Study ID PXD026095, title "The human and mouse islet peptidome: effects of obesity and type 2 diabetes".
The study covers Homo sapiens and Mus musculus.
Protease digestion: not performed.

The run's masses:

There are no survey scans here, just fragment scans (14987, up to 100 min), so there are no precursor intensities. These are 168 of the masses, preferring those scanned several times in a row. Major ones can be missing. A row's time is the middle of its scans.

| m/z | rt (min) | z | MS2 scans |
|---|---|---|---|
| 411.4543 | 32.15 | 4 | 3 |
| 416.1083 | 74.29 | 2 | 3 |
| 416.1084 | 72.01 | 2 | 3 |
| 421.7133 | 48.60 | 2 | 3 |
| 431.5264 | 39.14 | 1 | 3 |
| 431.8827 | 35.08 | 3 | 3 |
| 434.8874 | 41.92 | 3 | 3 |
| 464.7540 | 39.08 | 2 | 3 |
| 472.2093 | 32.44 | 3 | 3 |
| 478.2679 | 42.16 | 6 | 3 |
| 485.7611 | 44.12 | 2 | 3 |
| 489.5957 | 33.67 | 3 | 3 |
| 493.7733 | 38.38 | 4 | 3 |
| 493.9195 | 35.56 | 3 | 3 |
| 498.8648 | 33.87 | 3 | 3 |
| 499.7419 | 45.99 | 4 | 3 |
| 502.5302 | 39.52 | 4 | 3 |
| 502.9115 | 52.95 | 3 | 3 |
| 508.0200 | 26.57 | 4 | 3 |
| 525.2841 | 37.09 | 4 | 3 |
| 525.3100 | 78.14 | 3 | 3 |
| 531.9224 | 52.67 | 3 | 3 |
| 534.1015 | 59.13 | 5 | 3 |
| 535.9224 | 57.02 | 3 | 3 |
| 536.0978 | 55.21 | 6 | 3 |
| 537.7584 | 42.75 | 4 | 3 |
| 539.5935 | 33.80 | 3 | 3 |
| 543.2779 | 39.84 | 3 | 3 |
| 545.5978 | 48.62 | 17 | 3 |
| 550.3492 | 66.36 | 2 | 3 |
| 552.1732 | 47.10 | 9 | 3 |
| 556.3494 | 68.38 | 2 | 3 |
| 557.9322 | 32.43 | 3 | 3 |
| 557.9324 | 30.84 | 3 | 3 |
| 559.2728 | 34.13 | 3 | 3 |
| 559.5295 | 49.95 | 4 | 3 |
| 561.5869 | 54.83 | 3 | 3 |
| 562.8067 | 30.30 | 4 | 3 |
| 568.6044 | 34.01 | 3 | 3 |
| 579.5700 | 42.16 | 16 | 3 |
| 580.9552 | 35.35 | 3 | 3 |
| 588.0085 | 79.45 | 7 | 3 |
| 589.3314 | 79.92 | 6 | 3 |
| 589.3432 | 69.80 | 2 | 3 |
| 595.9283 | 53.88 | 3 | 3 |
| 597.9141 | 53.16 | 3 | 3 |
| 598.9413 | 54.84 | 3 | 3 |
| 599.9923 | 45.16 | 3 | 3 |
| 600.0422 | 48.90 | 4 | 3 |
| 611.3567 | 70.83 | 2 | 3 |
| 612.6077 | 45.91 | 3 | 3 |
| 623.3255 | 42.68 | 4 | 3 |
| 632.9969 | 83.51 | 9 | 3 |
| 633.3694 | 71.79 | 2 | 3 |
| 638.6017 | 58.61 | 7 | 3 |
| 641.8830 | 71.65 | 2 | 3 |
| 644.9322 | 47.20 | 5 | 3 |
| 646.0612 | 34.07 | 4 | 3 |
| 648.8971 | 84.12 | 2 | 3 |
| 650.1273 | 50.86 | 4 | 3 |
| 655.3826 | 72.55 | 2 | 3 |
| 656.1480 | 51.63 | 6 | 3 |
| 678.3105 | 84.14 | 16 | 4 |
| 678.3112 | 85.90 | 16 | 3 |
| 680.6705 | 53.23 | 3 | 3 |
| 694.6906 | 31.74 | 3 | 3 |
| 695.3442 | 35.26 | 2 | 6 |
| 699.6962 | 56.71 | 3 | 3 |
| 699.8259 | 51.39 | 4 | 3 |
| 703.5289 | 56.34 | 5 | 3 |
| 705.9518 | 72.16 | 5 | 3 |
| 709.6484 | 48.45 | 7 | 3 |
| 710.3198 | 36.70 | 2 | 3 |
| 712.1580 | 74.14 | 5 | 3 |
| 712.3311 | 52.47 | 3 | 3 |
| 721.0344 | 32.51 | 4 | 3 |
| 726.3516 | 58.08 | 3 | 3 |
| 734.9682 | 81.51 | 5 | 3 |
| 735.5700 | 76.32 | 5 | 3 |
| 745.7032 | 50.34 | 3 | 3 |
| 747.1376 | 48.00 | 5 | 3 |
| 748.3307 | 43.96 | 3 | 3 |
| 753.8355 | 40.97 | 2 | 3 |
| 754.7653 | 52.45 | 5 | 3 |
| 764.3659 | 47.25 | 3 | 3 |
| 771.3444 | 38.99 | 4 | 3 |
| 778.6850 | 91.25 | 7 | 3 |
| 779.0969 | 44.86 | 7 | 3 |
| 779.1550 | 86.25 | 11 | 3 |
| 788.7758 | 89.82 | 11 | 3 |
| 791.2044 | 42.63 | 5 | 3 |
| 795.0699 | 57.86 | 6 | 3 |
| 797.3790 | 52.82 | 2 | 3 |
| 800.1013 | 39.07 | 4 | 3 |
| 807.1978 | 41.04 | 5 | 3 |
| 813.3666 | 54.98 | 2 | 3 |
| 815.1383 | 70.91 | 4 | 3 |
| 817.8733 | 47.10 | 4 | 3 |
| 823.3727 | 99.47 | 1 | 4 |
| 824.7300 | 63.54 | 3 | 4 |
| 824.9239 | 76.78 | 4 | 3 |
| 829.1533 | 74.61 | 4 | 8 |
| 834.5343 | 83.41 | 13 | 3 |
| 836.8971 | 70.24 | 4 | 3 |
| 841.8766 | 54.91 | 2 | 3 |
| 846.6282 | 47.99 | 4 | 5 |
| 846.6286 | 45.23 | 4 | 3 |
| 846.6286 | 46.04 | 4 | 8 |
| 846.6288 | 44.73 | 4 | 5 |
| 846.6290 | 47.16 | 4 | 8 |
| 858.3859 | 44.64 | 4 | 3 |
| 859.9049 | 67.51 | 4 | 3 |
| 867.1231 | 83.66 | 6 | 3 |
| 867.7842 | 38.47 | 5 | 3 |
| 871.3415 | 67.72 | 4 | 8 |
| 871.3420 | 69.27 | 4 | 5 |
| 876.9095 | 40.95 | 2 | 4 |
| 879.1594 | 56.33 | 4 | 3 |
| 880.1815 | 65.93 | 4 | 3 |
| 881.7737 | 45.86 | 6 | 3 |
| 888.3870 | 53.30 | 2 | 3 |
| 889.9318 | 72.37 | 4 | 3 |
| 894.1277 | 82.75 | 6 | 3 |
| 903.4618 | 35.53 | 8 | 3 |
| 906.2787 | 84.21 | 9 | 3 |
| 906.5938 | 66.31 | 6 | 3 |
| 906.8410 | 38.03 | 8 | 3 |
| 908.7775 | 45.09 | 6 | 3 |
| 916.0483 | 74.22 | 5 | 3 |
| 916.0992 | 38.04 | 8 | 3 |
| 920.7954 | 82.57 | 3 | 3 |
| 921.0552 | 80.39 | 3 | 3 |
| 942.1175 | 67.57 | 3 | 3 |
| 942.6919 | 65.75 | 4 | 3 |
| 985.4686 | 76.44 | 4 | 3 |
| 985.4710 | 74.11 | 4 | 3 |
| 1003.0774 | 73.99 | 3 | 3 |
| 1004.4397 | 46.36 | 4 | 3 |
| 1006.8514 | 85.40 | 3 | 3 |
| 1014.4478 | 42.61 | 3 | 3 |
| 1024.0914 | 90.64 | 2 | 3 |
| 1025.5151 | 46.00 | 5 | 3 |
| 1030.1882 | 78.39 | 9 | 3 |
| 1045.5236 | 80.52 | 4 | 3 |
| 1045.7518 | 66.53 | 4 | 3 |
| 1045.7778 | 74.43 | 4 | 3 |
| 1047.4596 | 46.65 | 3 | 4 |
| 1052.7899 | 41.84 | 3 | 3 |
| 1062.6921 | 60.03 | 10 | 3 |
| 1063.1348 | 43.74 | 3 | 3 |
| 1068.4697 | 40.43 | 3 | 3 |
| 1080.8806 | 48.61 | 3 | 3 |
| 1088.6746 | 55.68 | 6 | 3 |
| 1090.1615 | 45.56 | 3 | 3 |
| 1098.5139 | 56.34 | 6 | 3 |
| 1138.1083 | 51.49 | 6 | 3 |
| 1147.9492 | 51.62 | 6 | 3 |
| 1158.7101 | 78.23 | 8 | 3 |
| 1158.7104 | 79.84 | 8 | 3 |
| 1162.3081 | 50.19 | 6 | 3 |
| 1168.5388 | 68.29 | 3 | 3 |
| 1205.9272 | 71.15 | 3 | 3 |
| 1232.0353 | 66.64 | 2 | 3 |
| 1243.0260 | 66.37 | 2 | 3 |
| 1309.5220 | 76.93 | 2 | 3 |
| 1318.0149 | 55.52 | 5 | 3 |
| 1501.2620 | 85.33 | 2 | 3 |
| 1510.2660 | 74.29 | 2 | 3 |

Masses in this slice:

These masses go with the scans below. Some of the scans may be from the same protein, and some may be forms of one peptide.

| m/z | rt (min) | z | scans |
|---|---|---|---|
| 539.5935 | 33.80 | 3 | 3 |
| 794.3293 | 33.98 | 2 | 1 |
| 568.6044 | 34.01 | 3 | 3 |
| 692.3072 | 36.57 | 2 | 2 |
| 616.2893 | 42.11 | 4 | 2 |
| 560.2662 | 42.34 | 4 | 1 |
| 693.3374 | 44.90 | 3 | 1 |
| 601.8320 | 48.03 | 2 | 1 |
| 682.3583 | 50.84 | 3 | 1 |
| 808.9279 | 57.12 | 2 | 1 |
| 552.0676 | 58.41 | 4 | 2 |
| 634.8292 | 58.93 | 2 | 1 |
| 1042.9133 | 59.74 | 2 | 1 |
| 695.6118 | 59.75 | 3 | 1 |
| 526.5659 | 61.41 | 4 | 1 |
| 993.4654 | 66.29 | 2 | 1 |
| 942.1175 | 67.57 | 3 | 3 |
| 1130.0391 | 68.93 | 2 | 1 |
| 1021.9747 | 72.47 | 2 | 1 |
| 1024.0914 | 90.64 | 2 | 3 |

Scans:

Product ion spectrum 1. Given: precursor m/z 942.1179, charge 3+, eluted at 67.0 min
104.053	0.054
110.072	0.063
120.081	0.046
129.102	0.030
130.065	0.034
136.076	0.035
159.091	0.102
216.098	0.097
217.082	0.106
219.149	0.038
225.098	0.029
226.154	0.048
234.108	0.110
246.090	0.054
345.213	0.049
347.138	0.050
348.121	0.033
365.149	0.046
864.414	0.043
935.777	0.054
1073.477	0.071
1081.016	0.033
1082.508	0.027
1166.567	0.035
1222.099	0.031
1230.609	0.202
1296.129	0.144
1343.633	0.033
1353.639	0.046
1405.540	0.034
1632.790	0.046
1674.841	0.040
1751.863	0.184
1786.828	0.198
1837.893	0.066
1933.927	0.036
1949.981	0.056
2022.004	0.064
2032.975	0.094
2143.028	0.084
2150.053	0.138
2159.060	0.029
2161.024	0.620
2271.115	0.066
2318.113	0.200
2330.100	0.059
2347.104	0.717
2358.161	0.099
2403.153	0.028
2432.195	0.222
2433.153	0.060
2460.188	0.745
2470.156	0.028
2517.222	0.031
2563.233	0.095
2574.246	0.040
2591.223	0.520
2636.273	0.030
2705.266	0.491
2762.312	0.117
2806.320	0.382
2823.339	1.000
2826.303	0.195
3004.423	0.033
Ions assigned: 234.108 = y2, 365.149 = y3, 1751.863 = y14, 2143.028 = y17, 2271.115 = y18, 2358.161 = y19, 2636.273 = y21, 1073.477 = b9, 1786.828 = b15, 2032.975 = b17, 2161.024 = b18, 1081.016 = b18++, 2347.104 = b19, 2460.188 = b20, 1230.609 = b20++, 2591.223 = b21, 1296.129 = b21++, 2705.266 = b22, 216.098 = y2-H2O, 217.082 = y2-NH3, 347.138 = y3-H2O, 348.121 = y3-NH3, 1353.639 = y22-NH3++, 2330.100 = b19-NH3, 1222.099 = b20-NH3++, 2432.195 = a20, 2563.233 = a21, 246.090 = internal-MN, 104.053 = immonium M, 120.081 = immonium F, 136.076 = immonium Y, 159.091 = immonium W
Best hit: TSDYSKYLDSRRAQDFVQWLMNT
Confidence: 99%
From: Pro-glucagon (Gcg, P55095, Mus musculus)

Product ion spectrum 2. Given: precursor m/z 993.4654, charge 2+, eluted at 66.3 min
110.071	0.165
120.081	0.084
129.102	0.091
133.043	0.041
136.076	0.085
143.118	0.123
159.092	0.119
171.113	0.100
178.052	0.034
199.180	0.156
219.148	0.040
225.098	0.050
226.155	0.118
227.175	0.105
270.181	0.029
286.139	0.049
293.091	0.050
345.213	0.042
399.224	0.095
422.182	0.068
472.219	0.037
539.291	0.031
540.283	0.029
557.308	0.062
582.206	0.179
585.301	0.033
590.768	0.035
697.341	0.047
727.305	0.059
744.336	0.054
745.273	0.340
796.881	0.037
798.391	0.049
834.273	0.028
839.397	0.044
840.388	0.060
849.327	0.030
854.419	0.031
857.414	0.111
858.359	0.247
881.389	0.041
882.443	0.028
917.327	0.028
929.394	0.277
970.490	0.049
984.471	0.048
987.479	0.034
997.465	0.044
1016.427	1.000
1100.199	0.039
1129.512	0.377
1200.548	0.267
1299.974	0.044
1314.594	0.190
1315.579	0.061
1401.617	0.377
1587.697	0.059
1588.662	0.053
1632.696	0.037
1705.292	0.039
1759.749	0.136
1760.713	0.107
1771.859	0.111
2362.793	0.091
Ions assigned: 422.182 = y3, 582.206 = y4, 745.273 = y5, 858.359 = y6, 929.394 = y7, 1016.427 = y8, 1129.512 = y9, 1200.548 = y10, 1314.594 = y11, 1401.617 = y12, 1587.697 = y13, 1759.749 = y15, 227.175 = b2, 399.224 = b4, 585.301 = b5, 857.414 = b8, 970.490 = b9, 839.397 = b8-H2O, 840.388 = b8-NH3, 199.180 = a2, 557.308 = a5, 143.118 = internal-LG-CO, 171.113 = internal-LG, 286.139 = internal-LGD, 472.219 = internal-LGDW, 133.043 = immonium C(cam), 136.076 = immonium Y, 159.092 = immonium W
Best hit: ILGDWSNAISALYC[Carbamidomethyl]RC[Carbamidomethyl]S
Confidence: 99%
From: Syncollin (SYCN, Q0VAF6, Homo sapiens)

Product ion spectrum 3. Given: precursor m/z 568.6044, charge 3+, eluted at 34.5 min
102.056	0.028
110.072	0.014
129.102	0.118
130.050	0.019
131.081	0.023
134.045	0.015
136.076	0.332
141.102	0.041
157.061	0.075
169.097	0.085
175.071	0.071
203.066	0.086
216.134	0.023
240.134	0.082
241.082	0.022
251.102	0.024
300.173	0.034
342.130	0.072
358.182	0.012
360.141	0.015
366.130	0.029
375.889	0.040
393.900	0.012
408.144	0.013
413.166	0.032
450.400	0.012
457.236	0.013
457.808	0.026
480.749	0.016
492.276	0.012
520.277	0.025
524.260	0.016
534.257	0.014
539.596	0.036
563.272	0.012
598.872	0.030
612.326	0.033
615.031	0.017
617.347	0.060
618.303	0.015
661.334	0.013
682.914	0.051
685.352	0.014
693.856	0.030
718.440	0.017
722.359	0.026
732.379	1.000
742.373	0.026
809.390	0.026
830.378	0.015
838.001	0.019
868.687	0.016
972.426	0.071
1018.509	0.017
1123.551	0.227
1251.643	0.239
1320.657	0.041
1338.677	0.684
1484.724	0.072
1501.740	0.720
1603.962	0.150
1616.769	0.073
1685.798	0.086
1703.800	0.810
Ions assigned: 134.045 = y1, 732.379 = y6, 480.749 = y8++, 1123.551 = y9, 1251.643 = y10, 1338.677 = y11, 1501.740 = y12, 1616.769 = y13, 539.596 = y13+++, 203.066 = b2, 366.130 = b3, 972.426 = b8, 830.378 = y7-NH3, 1320.657 = y11-H2O, 661.334 = y11-NH3++, 1484.724 = y12-NH3, 742.373 = y12-H2O++, 175.071 = a2, 1703.800 = precursor, 216.134 = internal-SK, 251.102 = internal-YS, 520.277 = internal-KYLD, 136.076 = immonium Y
Best hit: SDYSKYLDSRRAQD
Confidence: 99%
From: Pro-glucagon (Gcg, P55095, Mus musculus)

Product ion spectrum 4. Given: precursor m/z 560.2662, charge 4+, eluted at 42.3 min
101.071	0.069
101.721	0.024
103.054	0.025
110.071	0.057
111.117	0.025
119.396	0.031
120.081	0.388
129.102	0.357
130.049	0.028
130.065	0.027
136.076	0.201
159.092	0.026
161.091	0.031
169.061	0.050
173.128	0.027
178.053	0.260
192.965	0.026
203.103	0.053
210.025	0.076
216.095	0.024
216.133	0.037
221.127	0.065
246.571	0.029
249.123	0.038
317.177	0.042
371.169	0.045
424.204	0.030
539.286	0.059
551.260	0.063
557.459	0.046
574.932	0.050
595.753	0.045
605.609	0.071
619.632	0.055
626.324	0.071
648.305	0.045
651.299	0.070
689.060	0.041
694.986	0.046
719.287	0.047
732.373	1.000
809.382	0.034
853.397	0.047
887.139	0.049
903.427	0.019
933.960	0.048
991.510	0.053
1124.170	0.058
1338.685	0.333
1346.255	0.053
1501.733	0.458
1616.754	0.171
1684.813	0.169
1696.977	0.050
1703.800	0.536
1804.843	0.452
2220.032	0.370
Compared with scan 3, the neutral mass is about 534.24 Da heavier. Shared peaks include scan 3's y6, y11, y12 and y13.
Ions assigned: 732.373 = y6, 424.204 = y7++, 626.324 = y10++, 1338.685 = y11, 1501.733 = y12, 1616.754 = y13, 1703.800 = y14, 1804.843 = y15, 169.061 = b2-NH3, 101.071 = a1, 216.133 = internal-SK, 221.127 = internal-TF-CO, 249.123 = internal-TF, 120.081 = immonium F, 136.076 = immonium Y
Best hit: QGTFTSDYSKYLDSRRAQD
Confidence: 99%
From: Pro-glucagon (Gcg, P55095, Mus musculus)

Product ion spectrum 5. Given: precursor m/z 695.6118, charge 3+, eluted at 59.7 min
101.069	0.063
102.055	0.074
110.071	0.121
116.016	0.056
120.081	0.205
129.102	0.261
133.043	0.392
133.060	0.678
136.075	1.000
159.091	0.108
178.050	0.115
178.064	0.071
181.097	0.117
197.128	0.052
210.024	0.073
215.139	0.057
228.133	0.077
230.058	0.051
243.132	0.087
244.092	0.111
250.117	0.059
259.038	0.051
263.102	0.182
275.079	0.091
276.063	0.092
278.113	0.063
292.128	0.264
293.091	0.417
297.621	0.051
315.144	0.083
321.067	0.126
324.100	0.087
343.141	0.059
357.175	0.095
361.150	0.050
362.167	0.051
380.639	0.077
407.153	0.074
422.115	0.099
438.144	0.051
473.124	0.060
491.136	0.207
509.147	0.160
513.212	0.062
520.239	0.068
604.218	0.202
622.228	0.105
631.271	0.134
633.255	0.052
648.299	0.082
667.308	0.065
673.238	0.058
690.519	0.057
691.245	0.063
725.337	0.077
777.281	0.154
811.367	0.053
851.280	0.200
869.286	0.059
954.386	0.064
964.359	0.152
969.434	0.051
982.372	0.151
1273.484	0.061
Ions assigned: 133.060 = y1, 293.091 = y2, 321.067 = b2, 422.115 = b3, 509.147 = b4, 622.228 = b5, 869.286 = b7, 982.372 = b8, 1273.484 = b10, 275.079 = y2-H2O, 276.063 = y2-NH3, 438.144 = y3-H2O, 491.136 = b4-H2O, 604.218 = b5-H2O, 851.280 = b7-H2O, 964.359 = b8-H2O, 133.043 = a1, 215.139 = internal-LE-CO, 243.132 = internal-LE, 244.092 = internal-EN, 250.117 = internal-NY-CO, 278.113 = internal-NY, 292.128 = internal-YQ, 324.100 = internal-YC[Carbamidomethyl], 343.141 = internal-SIC[Carbamidomethyl]-H2O, 357.175 = internal-LEN, 361.150 = internal-SIC[Carbamidomethyl], 407.153 = internal-ENY, 520.239 = internal-LENY, 101.069 = immonium Q, 102.055 = immonium E, 136.075 = immonium Y
Best hit: C[Carbamidomethyl]C[Carbamidomethyl]TSIC[Carbamidomethyl]SLYQLENYC[Carbamidomethyl]N
Confidence: 99%
From: Insulin-2 (Ins2, P01326, Mus musculus) (or a close relative)

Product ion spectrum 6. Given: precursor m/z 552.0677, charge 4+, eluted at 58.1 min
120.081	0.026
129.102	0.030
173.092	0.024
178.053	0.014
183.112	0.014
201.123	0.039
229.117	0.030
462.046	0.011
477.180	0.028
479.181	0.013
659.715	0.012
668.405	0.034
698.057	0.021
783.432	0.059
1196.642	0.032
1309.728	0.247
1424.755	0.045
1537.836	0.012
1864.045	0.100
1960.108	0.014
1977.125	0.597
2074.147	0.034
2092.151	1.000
Ions assigned: 173.092 = y2, 1196.642 = y12, 1309.728 = y13, 1424.755 = y14, 1537.836 = y15, 1864.045 = y18, 1977.125 = y19, 659.715 = y19+++, 2092.151 = y20, 698.057 = y20+++, 229.117 = b2, 668.405 = b6, 1960.108 = y19-NH3, 2074.147 = y20-H2O, 201.123 = a2
Best hit: IDLARVLDLGPITRRGAQSPG
Confidence: 90%
From: Pancreatic secretory granule membrane major glycoprotein GP2 (GP2, P55259, Homo sapiens)

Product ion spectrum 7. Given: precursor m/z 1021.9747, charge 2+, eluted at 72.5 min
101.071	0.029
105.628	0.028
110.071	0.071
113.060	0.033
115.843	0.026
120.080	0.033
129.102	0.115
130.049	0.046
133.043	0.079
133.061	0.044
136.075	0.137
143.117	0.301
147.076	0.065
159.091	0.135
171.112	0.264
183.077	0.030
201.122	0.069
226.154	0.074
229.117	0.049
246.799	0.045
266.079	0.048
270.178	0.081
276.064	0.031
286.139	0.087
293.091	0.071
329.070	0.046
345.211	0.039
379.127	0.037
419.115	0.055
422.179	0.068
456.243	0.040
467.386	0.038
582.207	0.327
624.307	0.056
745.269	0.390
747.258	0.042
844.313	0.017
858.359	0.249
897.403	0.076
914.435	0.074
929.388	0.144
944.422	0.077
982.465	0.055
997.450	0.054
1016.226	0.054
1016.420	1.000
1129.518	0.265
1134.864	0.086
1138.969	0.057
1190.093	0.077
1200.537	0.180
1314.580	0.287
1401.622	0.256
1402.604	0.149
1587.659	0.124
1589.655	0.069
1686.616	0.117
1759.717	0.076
Relative to scan 2, the neutral mass is about 57.02 Da heavier. The peaks in common include that scan's y6, y7, y8, y9, y10, y11, y12 and y15. Shifted by that mass: that scan's b4 to 456.243 (b5 here), b8 to 914.435 (b9 here).
Ions assigned: 266.079 = y2, 422.179 = y3, 582.207 = y4, 745.269 = y5, 858.359 = y6, 929.388 = y7, 1016.420 = y8, 1129.518 = y9, 1200.537 = y10, 1314.580 = y11, 1401.622 = y12, 1759.717 = y15, 171.112 = b2, 456.243 = b5, 914.435 = b9, 624.307 = b6-H2O, 897.403 = b9-NH3, 143.117 = a2, 201.122 = internal-IS, 286.139 = internal-LGD, 133.043 = immonium C(cam), 136.075 = immonium Y, 159.091 = immonium W
Best hit: GILGDWSNAISALYC[Carbamidomethyl]RC[Carbamidomethyl]S
Confidence: 99%
From: Syncollin (SYCN, Q0VAF6, Homo sapiens)

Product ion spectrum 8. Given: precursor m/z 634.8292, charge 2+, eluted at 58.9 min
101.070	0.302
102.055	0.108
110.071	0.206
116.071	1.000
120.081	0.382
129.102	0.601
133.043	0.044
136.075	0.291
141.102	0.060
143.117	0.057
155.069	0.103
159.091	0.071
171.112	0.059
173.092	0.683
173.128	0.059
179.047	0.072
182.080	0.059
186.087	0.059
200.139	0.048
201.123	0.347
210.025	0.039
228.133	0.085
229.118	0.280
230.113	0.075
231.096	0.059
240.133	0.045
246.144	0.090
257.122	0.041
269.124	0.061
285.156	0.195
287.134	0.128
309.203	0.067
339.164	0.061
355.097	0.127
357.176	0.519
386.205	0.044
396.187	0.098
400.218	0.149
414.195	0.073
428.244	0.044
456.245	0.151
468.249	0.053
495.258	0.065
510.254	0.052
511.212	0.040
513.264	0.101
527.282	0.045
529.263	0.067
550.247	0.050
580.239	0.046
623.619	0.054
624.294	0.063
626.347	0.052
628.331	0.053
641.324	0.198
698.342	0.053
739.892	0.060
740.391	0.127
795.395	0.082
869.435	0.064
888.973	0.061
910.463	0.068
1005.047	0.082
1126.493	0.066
Ions assigned: 116.071 = y1, 173.092 = y2, 230.113 = y3, 287.134 = y4, 400.218 = y5, 529.263 = y6, 628.331 = y7, 229.118 = b2, 357.176 = b3, 456.245 = b4, 513.264 = b5, 641.324 = b6, 740.391 = b7, 869.435 = b8, 269.124 = y4-H2O, 795.395 = y9-H2O, 339.164 = b3-H2O, 495.258 = b5-H2O, 624.294 = b6-NH3, 201.123 = a2, 143.117 = internal-LG-CO, 171.112 = internal-LG, 186.087 = internal-GQ, 200.139 = internal-QV-CO, 228.133 = internal-QV, 285.156 = internal-QVG, 414.195 = internal-GQVE, 101.070 = immonium Q, 102.055 = immonium E
Best hit: DLQVGQVELGGGP
Confidence: 99%
From: Insulin (INS, P01308, Homo sapiens)

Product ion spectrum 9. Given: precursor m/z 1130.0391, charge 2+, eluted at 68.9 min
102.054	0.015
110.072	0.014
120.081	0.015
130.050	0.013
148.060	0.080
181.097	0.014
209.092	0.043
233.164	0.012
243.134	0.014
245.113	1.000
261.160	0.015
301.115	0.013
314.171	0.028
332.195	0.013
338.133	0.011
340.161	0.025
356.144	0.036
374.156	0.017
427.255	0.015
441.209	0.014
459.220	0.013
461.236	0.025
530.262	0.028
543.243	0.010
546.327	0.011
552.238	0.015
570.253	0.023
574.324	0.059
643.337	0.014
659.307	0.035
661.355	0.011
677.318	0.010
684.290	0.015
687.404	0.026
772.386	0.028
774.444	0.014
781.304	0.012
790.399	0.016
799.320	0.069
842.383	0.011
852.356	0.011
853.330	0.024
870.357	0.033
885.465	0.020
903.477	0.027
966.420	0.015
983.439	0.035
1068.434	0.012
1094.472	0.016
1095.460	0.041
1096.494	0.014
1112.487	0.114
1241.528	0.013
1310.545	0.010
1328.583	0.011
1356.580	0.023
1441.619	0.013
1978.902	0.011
Ions assigned: 148.060 = y1, 245.113 = y2, 374.156 = y3, 1356.580 = y12, 261.160 = b2, 332.195 = b3, 461.236 = b4, 574.324 = b5, 687.404 = b6, 774.444 = b7, 903.477 = b8, 130.050 = y1-H2O, 356.144 = y3-H2O, 1241.528 = y11-H2O, 885.465 = b8-H2O, 233.164 = a2, 546.327 = a5, 243.134 = internal-EL, 301.115 = internal-NDA, 314.171 = internal-LAE, 340.161 = internal-PNQ, 427.255 = internal-LAEL, 441.209 = internal-PNQT, 570.253 = internal-PNQTE, 684.290 = internal-PNQTEN, 102.054 = immonium E, 120.081 = immonium F
Best hit: FLAELLSEPNQTENDALEPE
Confidence: 99%
From: Somatostatin (Sst, P60041, Mus musculus)

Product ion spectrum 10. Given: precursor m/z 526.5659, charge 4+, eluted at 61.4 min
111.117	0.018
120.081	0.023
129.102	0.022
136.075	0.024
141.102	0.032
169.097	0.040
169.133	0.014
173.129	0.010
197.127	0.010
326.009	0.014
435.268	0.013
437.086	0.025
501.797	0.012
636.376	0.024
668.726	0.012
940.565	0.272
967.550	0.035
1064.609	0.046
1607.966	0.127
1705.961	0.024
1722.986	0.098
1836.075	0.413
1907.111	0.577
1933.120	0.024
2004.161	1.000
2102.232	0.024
Ions assigned: 940.565 = y9, 1607.966 = y15, 1722.986 = y16, 1836.075 = y17, 1907.111 = y18, 636.376 = y18+++, 2004.161 = y19, 668.726 = y19+++, 501.797 = y19++++, 197.127 = b2, 1705.961 = y16-NH3, 169.133 = a2, 141.102 = internal-PA-CO, 169.097 = internal-PA
Best hit: VPAIDLARVLDLGPITRRGA
Confidence: 90%
From: Pancreatic secretory granule membrane major glycoprotein GP2 (GP2, P55259, Homo sapiens)

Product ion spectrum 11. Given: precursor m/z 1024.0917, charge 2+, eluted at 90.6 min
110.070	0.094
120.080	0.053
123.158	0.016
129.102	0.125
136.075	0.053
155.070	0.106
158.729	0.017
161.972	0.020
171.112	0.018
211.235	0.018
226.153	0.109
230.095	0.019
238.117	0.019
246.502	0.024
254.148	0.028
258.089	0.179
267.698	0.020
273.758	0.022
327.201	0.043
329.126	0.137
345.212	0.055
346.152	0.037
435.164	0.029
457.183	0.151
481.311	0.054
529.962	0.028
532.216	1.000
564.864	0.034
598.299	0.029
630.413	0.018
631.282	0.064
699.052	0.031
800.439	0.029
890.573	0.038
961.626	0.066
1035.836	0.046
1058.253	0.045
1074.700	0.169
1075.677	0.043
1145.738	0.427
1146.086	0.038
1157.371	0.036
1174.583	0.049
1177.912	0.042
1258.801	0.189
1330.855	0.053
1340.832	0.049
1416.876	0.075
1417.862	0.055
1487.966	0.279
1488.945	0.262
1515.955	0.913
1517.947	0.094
Ions assigned: 435.164 = y4, 532.216 = y5, 631.282 = y6, 890.573 = b8, 961.626 = b9, 1074.700 = b10, 1145.738 = b11, 1258.801 = b12, 1416.876 = b14, 1515.955 = b15, 564.864 = b11-NH3++, 1487.966 = a15, 230.095 = internal-PC[Carbamidomethyl]-CO, 258.089 = internal-PC[Carbamidomethyl], 329.126 = internal-PC[Carbamidomethyl]A, 457.183 = internal-PC[Carbamidomethyl]AQ
Best hit: SPLRPLLLALALASVPC[Carbamidomethyl]AQG
Confidence: 90%
From: Syncollin (SYCN, Q0VAF6, Homo sapiens)

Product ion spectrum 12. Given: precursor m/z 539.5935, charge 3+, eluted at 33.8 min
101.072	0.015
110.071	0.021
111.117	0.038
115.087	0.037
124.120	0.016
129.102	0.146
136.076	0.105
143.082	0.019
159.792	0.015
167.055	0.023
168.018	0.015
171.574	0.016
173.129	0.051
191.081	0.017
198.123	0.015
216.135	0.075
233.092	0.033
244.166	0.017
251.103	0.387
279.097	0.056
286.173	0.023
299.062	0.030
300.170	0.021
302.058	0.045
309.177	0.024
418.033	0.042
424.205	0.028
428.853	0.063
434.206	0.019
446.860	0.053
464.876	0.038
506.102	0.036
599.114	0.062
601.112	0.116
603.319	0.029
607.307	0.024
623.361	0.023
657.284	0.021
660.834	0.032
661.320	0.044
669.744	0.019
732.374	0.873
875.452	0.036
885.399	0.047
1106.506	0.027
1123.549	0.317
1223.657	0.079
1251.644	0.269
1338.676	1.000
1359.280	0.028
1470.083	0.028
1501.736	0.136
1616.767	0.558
Compared with scan 3, the neutral mass is about 87.03 Da lighter. Recurring here: scan 3's y6, y9, y10, y11 and y12. Shifted by that mass: scan 3's b3 to 279.097 (b2 here), b8 to 885.399 (b7 here).
Ions assigned: 732.374 = y6, 424.205 = y7++, 1123.549 = y9, 1251.644 = y10, 1338.676 = y11, 1501.736 = y12, 279.097 = b2, 657.284 = b5, 885.399 = b7, 660.834 = y11-H2O++, 251.103 = a2, 1616.767 = precursor, 198.123 = internal-SK-H2O, 216.135 = internal-SK, 101.072 = immonium Q, 136.076 = immonium Y
Best hit: DYSKYLDSRRAQD
Confidence: 99%
From: Pro-glucagon (Gcg, P55095, Mus musculus)

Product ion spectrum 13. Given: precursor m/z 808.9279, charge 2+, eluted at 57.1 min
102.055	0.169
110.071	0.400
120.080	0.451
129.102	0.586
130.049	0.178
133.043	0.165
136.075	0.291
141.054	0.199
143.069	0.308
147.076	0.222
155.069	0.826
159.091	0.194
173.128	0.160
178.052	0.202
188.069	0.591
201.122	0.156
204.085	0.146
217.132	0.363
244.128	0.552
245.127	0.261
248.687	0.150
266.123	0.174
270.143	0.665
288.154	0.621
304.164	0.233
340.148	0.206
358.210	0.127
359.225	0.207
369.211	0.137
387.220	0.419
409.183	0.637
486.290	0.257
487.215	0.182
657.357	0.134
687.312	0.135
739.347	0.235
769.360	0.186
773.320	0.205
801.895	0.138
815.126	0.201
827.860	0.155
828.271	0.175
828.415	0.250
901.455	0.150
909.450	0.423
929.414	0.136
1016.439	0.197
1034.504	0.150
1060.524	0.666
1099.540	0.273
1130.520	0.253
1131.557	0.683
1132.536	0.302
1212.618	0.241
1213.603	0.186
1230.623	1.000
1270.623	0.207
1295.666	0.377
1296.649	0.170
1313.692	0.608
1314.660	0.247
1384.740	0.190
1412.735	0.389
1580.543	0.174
Ions assigned: 304.164 = y2, 1060.524 = y8, 1131.557 = y9, 1230.623 = y10, 288.154 = b3, 387.220 = b4, 486.290 = b5, 1099.540 = b10, 1212.618 = b11, 1313.692 = b12, 657.357 = b12++, 1412.735 = b13, 1213.603 = y10-NH3, 270.143 = b3-H2O, 369.211 = b4-H2O, 1295.666 = b12-H2O, 1296.649 = b12-NH3, 147.076 = a2, 359.225 = a4, 102.055 = immonium E, 133.043 = immonium C(cam), 159.091 = immonium W
Best hit: SSLVVAPRC[Carbamidomethyl]ELTVW
Confidence: 99%
From: Syncollin (SYCN, Q0VAF6, Homo sapiens)

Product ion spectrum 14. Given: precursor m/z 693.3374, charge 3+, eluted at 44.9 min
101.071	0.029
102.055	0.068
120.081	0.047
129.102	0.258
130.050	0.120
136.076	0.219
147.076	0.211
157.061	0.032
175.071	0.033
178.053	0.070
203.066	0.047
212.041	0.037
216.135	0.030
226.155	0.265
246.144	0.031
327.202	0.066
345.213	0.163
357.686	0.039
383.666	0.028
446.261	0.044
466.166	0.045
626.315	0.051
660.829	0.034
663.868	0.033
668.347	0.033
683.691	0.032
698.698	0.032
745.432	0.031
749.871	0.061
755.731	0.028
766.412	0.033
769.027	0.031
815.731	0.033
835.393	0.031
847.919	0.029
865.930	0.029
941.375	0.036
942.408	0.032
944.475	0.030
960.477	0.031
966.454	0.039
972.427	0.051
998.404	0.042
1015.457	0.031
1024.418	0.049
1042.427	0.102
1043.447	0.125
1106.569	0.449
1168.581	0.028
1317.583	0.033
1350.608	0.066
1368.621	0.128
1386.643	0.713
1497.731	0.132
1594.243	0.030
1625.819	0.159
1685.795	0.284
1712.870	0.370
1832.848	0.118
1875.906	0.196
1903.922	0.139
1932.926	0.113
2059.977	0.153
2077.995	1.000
Against scan 3, the neutral mass is about 374.20 Da heavier. Shared peaks include that scan's b2 and b8. Shifted by that mass: scan 3's y6 to 1106.569 (y9 here), y9 to 1497.731 (y12 here), y10 to 1625.819 (y13 here), y11 to 1712.870 (y14 here), y12 to 1875.906 (y15 here).
Ions assigned: 147.076 = y1, 246.144 = y2, 1106.569 = y9, 1497.731 = y12, 1625.819 = y13, 1712.870 = y14, 1875.906 = y15, 203.066 = b2, 972.427 = b8, 1685.795 = b14, 1832.848 = b15, 966.454 = b16++, 130.050 = y1-NH3, 847.919 = y14-H2O++, 1042.427 = b9-NH3, 175.071 = a2, 2077.995 = precursor, 101.071 = immonium Q, 120.081 = immonium F, 136.076 = immonium Y
Best hit: SDYSKYLDSRRAQDFVQ
Confidence: 99%
From: Pro-glucagon (Gcg, P55095, Mus musculus)

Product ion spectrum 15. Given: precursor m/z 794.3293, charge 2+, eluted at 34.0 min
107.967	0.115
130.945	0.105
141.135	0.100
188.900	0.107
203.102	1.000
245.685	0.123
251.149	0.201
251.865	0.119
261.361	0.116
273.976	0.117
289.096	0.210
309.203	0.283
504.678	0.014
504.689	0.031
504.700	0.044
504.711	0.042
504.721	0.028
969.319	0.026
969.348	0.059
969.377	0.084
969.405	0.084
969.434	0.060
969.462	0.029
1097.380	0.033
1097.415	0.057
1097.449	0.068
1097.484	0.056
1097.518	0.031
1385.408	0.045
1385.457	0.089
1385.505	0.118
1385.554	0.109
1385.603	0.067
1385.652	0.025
Ions assigned: 203.102 = y2, 251.149 = b2, 969.405 = b8, 1385.554 = b11
Best hit: HLC[Carbamidomethyl]DSLNEQC[Carbamidomethyl]QPS
Confidence: 90%
From: Pancreatic secretory granule membrane major glycoprotein GP2 (GP2, P55259, Homo sapiens)

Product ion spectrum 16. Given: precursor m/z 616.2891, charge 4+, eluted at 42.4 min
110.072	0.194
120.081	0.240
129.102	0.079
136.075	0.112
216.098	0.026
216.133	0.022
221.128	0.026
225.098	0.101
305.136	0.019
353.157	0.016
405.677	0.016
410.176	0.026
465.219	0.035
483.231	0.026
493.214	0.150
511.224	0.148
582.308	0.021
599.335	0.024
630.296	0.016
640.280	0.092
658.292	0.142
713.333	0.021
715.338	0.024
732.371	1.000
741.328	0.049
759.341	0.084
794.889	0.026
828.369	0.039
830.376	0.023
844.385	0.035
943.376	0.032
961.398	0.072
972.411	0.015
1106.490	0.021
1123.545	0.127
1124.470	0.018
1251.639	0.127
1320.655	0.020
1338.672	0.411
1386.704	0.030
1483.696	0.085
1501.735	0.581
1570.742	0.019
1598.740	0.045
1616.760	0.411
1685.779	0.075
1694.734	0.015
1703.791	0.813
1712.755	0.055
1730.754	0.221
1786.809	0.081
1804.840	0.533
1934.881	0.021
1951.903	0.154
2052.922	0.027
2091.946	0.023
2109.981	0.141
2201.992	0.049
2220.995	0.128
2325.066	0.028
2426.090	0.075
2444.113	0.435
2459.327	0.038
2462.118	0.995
Relative to scan 4, this peptide measures about 224.09 Da heavier. Recurring here: that scan's y6, y11, y12, y13, y14 and y15.
Ions assigned: 732.371 = y6, 1123.545 = y9, 1251.639 = y10, 1338.672 = y11, 1501.735 = y12, 1616.760 = y13, 1703.791 = y14, 1804.840 = y15, 1951.903 = y16, 2109.981 = y18, 2325.066 = y20, 225.098 = b2, 353.157 = b3, 410.176 = b4, 511.224 = b5, 658.292 = b6, 759.341 = b7, 961.398 = b9, 1124.470 = b10, 1730.754 = b15, 830.376 = y7-NH3, 1320.655 = y11-H2O, 1685.779 = y14-H2O, 1934.881 = y16-NH3, 2220.995 = y19-NH3, 493.214 = b5-H2O, 640.280 = b6-H2O, 741.328 = b7-H2O, 1712.755 = b15-H2O, 483.231 = a5, 630.296 = a6, 2462.118 = precursor, 216.098 = internal-SQ, 216.133 = internal-SK, 110.072 = immonium H, 120.081 = immonium F, 136.075 = immonium Y
Best hit: HSQGTFTSDYSKYLDSRRAQD
Confidence: 99%
From: Pro-glucagon (Gcg, P55095, Mus musculus)

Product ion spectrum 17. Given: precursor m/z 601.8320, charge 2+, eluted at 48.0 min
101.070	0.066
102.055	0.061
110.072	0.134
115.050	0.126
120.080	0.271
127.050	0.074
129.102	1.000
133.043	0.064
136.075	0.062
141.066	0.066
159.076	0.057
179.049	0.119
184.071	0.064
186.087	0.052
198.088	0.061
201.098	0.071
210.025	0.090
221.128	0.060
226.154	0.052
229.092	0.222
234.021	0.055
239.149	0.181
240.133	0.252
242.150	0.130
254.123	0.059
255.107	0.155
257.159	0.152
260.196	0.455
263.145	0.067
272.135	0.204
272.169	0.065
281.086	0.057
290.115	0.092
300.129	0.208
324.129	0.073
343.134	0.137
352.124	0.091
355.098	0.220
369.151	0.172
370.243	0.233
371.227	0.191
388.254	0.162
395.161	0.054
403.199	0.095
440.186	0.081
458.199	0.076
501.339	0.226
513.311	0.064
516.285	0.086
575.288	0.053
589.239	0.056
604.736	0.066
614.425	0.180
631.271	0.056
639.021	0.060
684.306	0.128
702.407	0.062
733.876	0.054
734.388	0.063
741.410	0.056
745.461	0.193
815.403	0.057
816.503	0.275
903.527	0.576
Ions assigned: 260.196 = y2, 388.254 = y3, 501.339 = y4, 614.425 = y5, 745.461 = y6, 816.503 = y7, 903.527 = y8, 115.050 = b2, 229.092 = b4, 300.129 = b5, 458.199 = b7, 589.239 = b8, 815.403 = b10, 370.243 = y3-H2O, 371.227 = y3-NH3, 369.151 = b6-H2O, 440.186 = b7-H2O, 684.306 = b9-H2O, 201.098 = a4, 272.135 = a5, 186.087 = internal-GGA, 290.115 = internal-SAM, 403.199 = internal-SAML, 101.070 = immonium Q
Best hit: GGGGASAMLIQKL
Confidence: 99%
From: Acetyl-CoA acetyltransferase, mitochondrial (ACAT1, P24752, Homo sapiens)

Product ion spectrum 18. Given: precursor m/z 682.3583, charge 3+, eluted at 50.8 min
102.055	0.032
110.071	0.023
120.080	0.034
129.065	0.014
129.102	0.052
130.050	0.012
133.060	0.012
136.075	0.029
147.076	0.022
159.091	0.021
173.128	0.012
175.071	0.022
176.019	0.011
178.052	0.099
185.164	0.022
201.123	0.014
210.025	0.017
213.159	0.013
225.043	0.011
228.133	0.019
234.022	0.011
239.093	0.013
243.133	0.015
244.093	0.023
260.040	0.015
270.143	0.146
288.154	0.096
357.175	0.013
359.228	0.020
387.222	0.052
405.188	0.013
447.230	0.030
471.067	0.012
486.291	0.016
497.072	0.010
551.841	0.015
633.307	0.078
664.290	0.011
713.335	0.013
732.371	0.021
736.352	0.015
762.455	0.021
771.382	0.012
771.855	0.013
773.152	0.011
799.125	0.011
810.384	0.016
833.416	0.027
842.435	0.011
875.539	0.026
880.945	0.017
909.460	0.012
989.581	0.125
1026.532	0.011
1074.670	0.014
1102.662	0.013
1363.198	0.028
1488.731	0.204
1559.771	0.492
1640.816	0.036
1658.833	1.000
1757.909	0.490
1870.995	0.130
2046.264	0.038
Against scan 13, this peptide measures about 428.21 Da heavier. Recurring here: that scan's b3, b4 and b5. Moved by the same mass: scan 13's y2 to 732.371 (y6 here), y8 to 1488.731 (y12 here), y9 to 1559.771 (y13 here), y10 to 1658.833 (y14 here).
Ions assigned: 447.230 = y4, 633.307 = y5, 732.371 = y6, 833.416 = y7, 1488.731 = y12, 1559.771 = y13, 1658.833 = y14, 1757.909 = y15, 1870.995 = y16, 175.071 = b2, 288.154 = b3, 387.222 = b4, 486.291 = b5, 736.352 = y12-NH3++, 771.382 = y13-H2O++, 1640.816 = y14-H2O, 270.143 = b3-H2O, 147.076 = a2, 359.228 = a4, 173.128 = internal-SL-CO, 185.164 = internal-LV-CO, 201.123 = internal-SL, 213.159 = internal-LV, 243.133 = internal-EL, 102.055 = immonium E, 159.091 = immonium W
Best hit: SSLVVAPRC[Carbamidomethyl]ELTVWSRQG
Confidence: 99%
From: Syncollin (SYCN, Q0VAF6, Homo sapiens)

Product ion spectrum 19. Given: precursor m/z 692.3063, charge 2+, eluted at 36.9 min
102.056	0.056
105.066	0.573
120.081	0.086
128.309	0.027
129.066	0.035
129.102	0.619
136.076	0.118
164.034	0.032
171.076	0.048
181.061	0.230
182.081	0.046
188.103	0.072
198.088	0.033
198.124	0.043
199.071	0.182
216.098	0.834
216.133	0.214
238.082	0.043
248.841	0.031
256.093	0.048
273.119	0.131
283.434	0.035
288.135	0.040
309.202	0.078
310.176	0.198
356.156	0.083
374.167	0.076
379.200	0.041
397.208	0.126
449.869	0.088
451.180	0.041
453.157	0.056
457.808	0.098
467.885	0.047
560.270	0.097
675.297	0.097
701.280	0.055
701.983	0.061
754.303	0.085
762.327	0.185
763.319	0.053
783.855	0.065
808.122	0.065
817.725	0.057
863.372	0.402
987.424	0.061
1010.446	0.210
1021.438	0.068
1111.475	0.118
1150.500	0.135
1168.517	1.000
Ions assigned: 182.081 = y1, 310.176 = y2, 397.208 = y3, 560.270 = y4, 675.297 = y5, 762.327 = y6, 863.372 = y7, 1010.446 = y8, 1168.517 = y10, 216.098 = b2, 273.119 = b3, 374.167 = b4, 379.200 = y3-H2O, 1150.500 = y10-H2O, 198.088 = b2-H2O, 199.071 = b2-NH3, 256.093 = b3-NH3, 356.156 = b4-H2O, 188.103 = a2, 198.124 = internal-SK-H2O, 216.133 = internal-SK, 451.180 = internal-FTSD, 120.081 = immonium F, 136.076 = immonium Y
Best hit: SQGTFTSDYSKY
Confidence: 99%
From: Pro-glucagon (Gcg, P55095, Mus musculus)

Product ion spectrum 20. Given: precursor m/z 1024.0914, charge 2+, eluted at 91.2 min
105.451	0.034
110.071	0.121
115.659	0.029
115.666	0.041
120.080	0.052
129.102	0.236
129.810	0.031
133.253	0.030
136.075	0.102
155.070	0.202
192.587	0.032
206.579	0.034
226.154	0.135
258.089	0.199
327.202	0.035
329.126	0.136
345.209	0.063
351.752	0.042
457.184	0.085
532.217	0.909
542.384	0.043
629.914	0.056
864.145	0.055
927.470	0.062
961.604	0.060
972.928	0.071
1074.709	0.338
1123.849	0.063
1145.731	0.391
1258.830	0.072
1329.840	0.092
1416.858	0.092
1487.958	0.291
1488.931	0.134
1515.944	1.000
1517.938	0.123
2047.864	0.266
The same precursor as scan 11. Shared peaks include that scan's b9, b10, b11, b15 and y5.
Ions assigned: 532.217 = y5, 961.604 = b9, 1074.709 = b10, 1145.731 = b11, 1258.830 = b12, 629.914 = b12++, 1329.840 = b13, 1515.944 = b15, 1487.958 = a15, 258.089 = internal-PC[Carbamidomethyl], 329.126 = internal-PC[Carbamidomethyl]A, 457.184 = internal-PC[Carbamidomethyl]AQ
Best hit: SPLRPLLLALALASVPC[Carbamidomethyl]AQG
Confidence: 90%
From: Syncollin (SYCN, Q0VAF6, Homo sapiens)

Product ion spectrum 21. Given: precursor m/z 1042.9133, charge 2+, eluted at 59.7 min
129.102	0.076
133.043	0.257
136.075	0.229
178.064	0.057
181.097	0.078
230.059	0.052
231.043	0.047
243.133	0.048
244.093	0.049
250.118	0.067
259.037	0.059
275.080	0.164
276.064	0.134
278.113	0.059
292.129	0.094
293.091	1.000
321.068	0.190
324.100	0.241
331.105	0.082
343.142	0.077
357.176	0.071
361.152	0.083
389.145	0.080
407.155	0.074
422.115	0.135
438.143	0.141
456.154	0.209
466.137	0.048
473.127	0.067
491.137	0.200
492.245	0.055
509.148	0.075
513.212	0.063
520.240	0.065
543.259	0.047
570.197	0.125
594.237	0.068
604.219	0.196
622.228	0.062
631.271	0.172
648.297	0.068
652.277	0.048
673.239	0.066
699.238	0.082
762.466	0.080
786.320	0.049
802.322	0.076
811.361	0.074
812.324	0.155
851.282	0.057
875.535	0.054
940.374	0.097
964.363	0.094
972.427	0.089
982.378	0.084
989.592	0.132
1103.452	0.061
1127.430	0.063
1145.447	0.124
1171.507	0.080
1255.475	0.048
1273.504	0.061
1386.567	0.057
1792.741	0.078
The same neutral mass as scan 5, in a different charge state and at about the same time. Recurring here: scan 5's b2, b3, b4, b5, b8, b10 and y2.
Ions assigned: 293.091 = y2, 456.154 = y3, 570.197 = y4, 699.238 = y5, 812.324 = y6, 940.374 = y7, 1103.452 = y8, 321.068 = b2, 422.115 = b3, 509.148 = b4, 622.228 = b5, 982.378 = b8, 1145.447 = b9, 1273.504 = b10, 1386.567 = b11, 1792.741 = b14, 275.080 = y2-H2O, 276.064 = y2-NH3, 438.143 = y3-H2O, 491.137 = b4-H2O, 604.219 = b5-H2O, 851.282 = b7-H2O, 964.363 = b8-H2O, 1127.430 = b9-H2O, 1255.475 = b10-H2O, 133.043 = a1, 594.237 = a5, 243.133 = internal-LE, 244.093 = internal-EN, 250.118 = internal-NY-CO, 278.113 = internal-NY, 292.129 = internal-YQ, 324.100 = internal-YC[Carbamidomethyl], 343.142 = internal-SIC[Carbamidomethyl]-H2O, 357.176 = internal-LEN, 361.152 = internal-SIC[Carbamidomethyl], 389.145 = internal-ENY-H2O, 407.155 = internal-ENY, 492.245 = internal-SLYQ, 520.240 = internal-LENY, 136.075 = immonium Y
Best hit: C[Carbamidomethyl]C[Carbamidomethyl]TSIC[Carbamidomethyl]SLYQLENYC[Carbamidomethyl]N
Confidence: 99%
From: Insulin-2 (Ins2, P01326, Mus musculus) (or a close relative)

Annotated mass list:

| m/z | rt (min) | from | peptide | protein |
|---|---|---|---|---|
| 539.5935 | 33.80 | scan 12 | DYSKYLDSRRAQD | Gcg |
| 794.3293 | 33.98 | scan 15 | HLC[Carbamidomethyl]DSLNEQC[Carbamidomethyl]QPS | GP2 |
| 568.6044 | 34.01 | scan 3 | SDYSKYLDSRRAQD | Gcg |
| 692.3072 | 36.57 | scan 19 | SQGTFTSDYSKY | Gcg |
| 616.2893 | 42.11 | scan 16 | HSQGTFTSDYSKYLDSRRAQD | Gcg |
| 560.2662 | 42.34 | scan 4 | QGTFTSDYSKYLDSRRAQD | Gcg |
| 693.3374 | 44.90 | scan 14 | SDYSKYLDSRRAQDFVQ | Gcg |
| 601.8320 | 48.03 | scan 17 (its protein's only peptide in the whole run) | GGGGASAMLIQKL | ACAT1 (rests on one peptide) |
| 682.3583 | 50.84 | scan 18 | SSLVVAPRC[Carbamidomethyl]ELTVWSRQG | SYCN |
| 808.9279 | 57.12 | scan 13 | SSLVVAPRC[Carbamidomethyl]ELTVW | SYCN |
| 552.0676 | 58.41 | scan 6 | IDLARVLDLGPITRRGAQSPG | GP2 |
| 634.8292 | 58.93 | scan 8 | DLQVGQVELGGGP | INS |
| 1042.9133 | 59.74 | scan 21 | C[Carbamidomethyl]C[Carbamidomethyl]TSIC[Carbamidomethyl]SLYQLENYC[Carbamidomethyl]N | Ins2 (or a close relative) |
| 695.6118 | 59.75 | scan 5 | C[Carbamidomethyl]C[Carbamidomethyl]TSIC[Carbamidomethyl]SLYQLENYC[Carbamidomethyl]N | Ins2 (or a close relative) |
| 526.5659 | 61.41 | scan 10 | VPAIDLARVLDLGPITRRGA | GP2 |
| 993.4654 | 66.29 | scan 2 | ILGDWSNAISALYC[Carbamidomethyl]RC[Carbamidomethyl]S | SYCN |
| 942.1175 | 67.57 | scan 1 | TSDYSKYLDSRRAQDFVQWLMNT | Gcg |
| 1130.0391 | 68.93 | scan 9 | FLAELLSEPNQTENDALEPE | Sst |
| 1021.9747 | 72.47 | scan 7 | GILGDWSNAISALYC[Carbamidomethyl]RC[Carbamidomethyl]S | SYCN |
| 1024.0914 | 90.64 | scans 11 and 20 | SPLRPLLLALALASVPC[Carbamidomethyl]AQG | SYCN |

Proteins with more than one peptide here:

- Scans 1, 3, 4, 12, 14, 16 and 19: 7 peptides of Pro-glucagon (Gcg, P55095, Mus musculus). These scans cover residues 53-81 of its 180 residues.
- Scans 2, 7, 11, 13, 18 and 20: 5 peptides of Syncollin (SYCN, Q0VAF6, Homo sapiens). These scans cover residues 2-21, 78-95 and 117-134 of its 134 residues.
- Scans 6, 10 and 15: 3 peptides of Pancreatic secretory granule membrane major glycoprotein GP2 (GP2, P55259, Homo sapiens). These scans cover residues 464-476 and 486-509 of its 537 residues.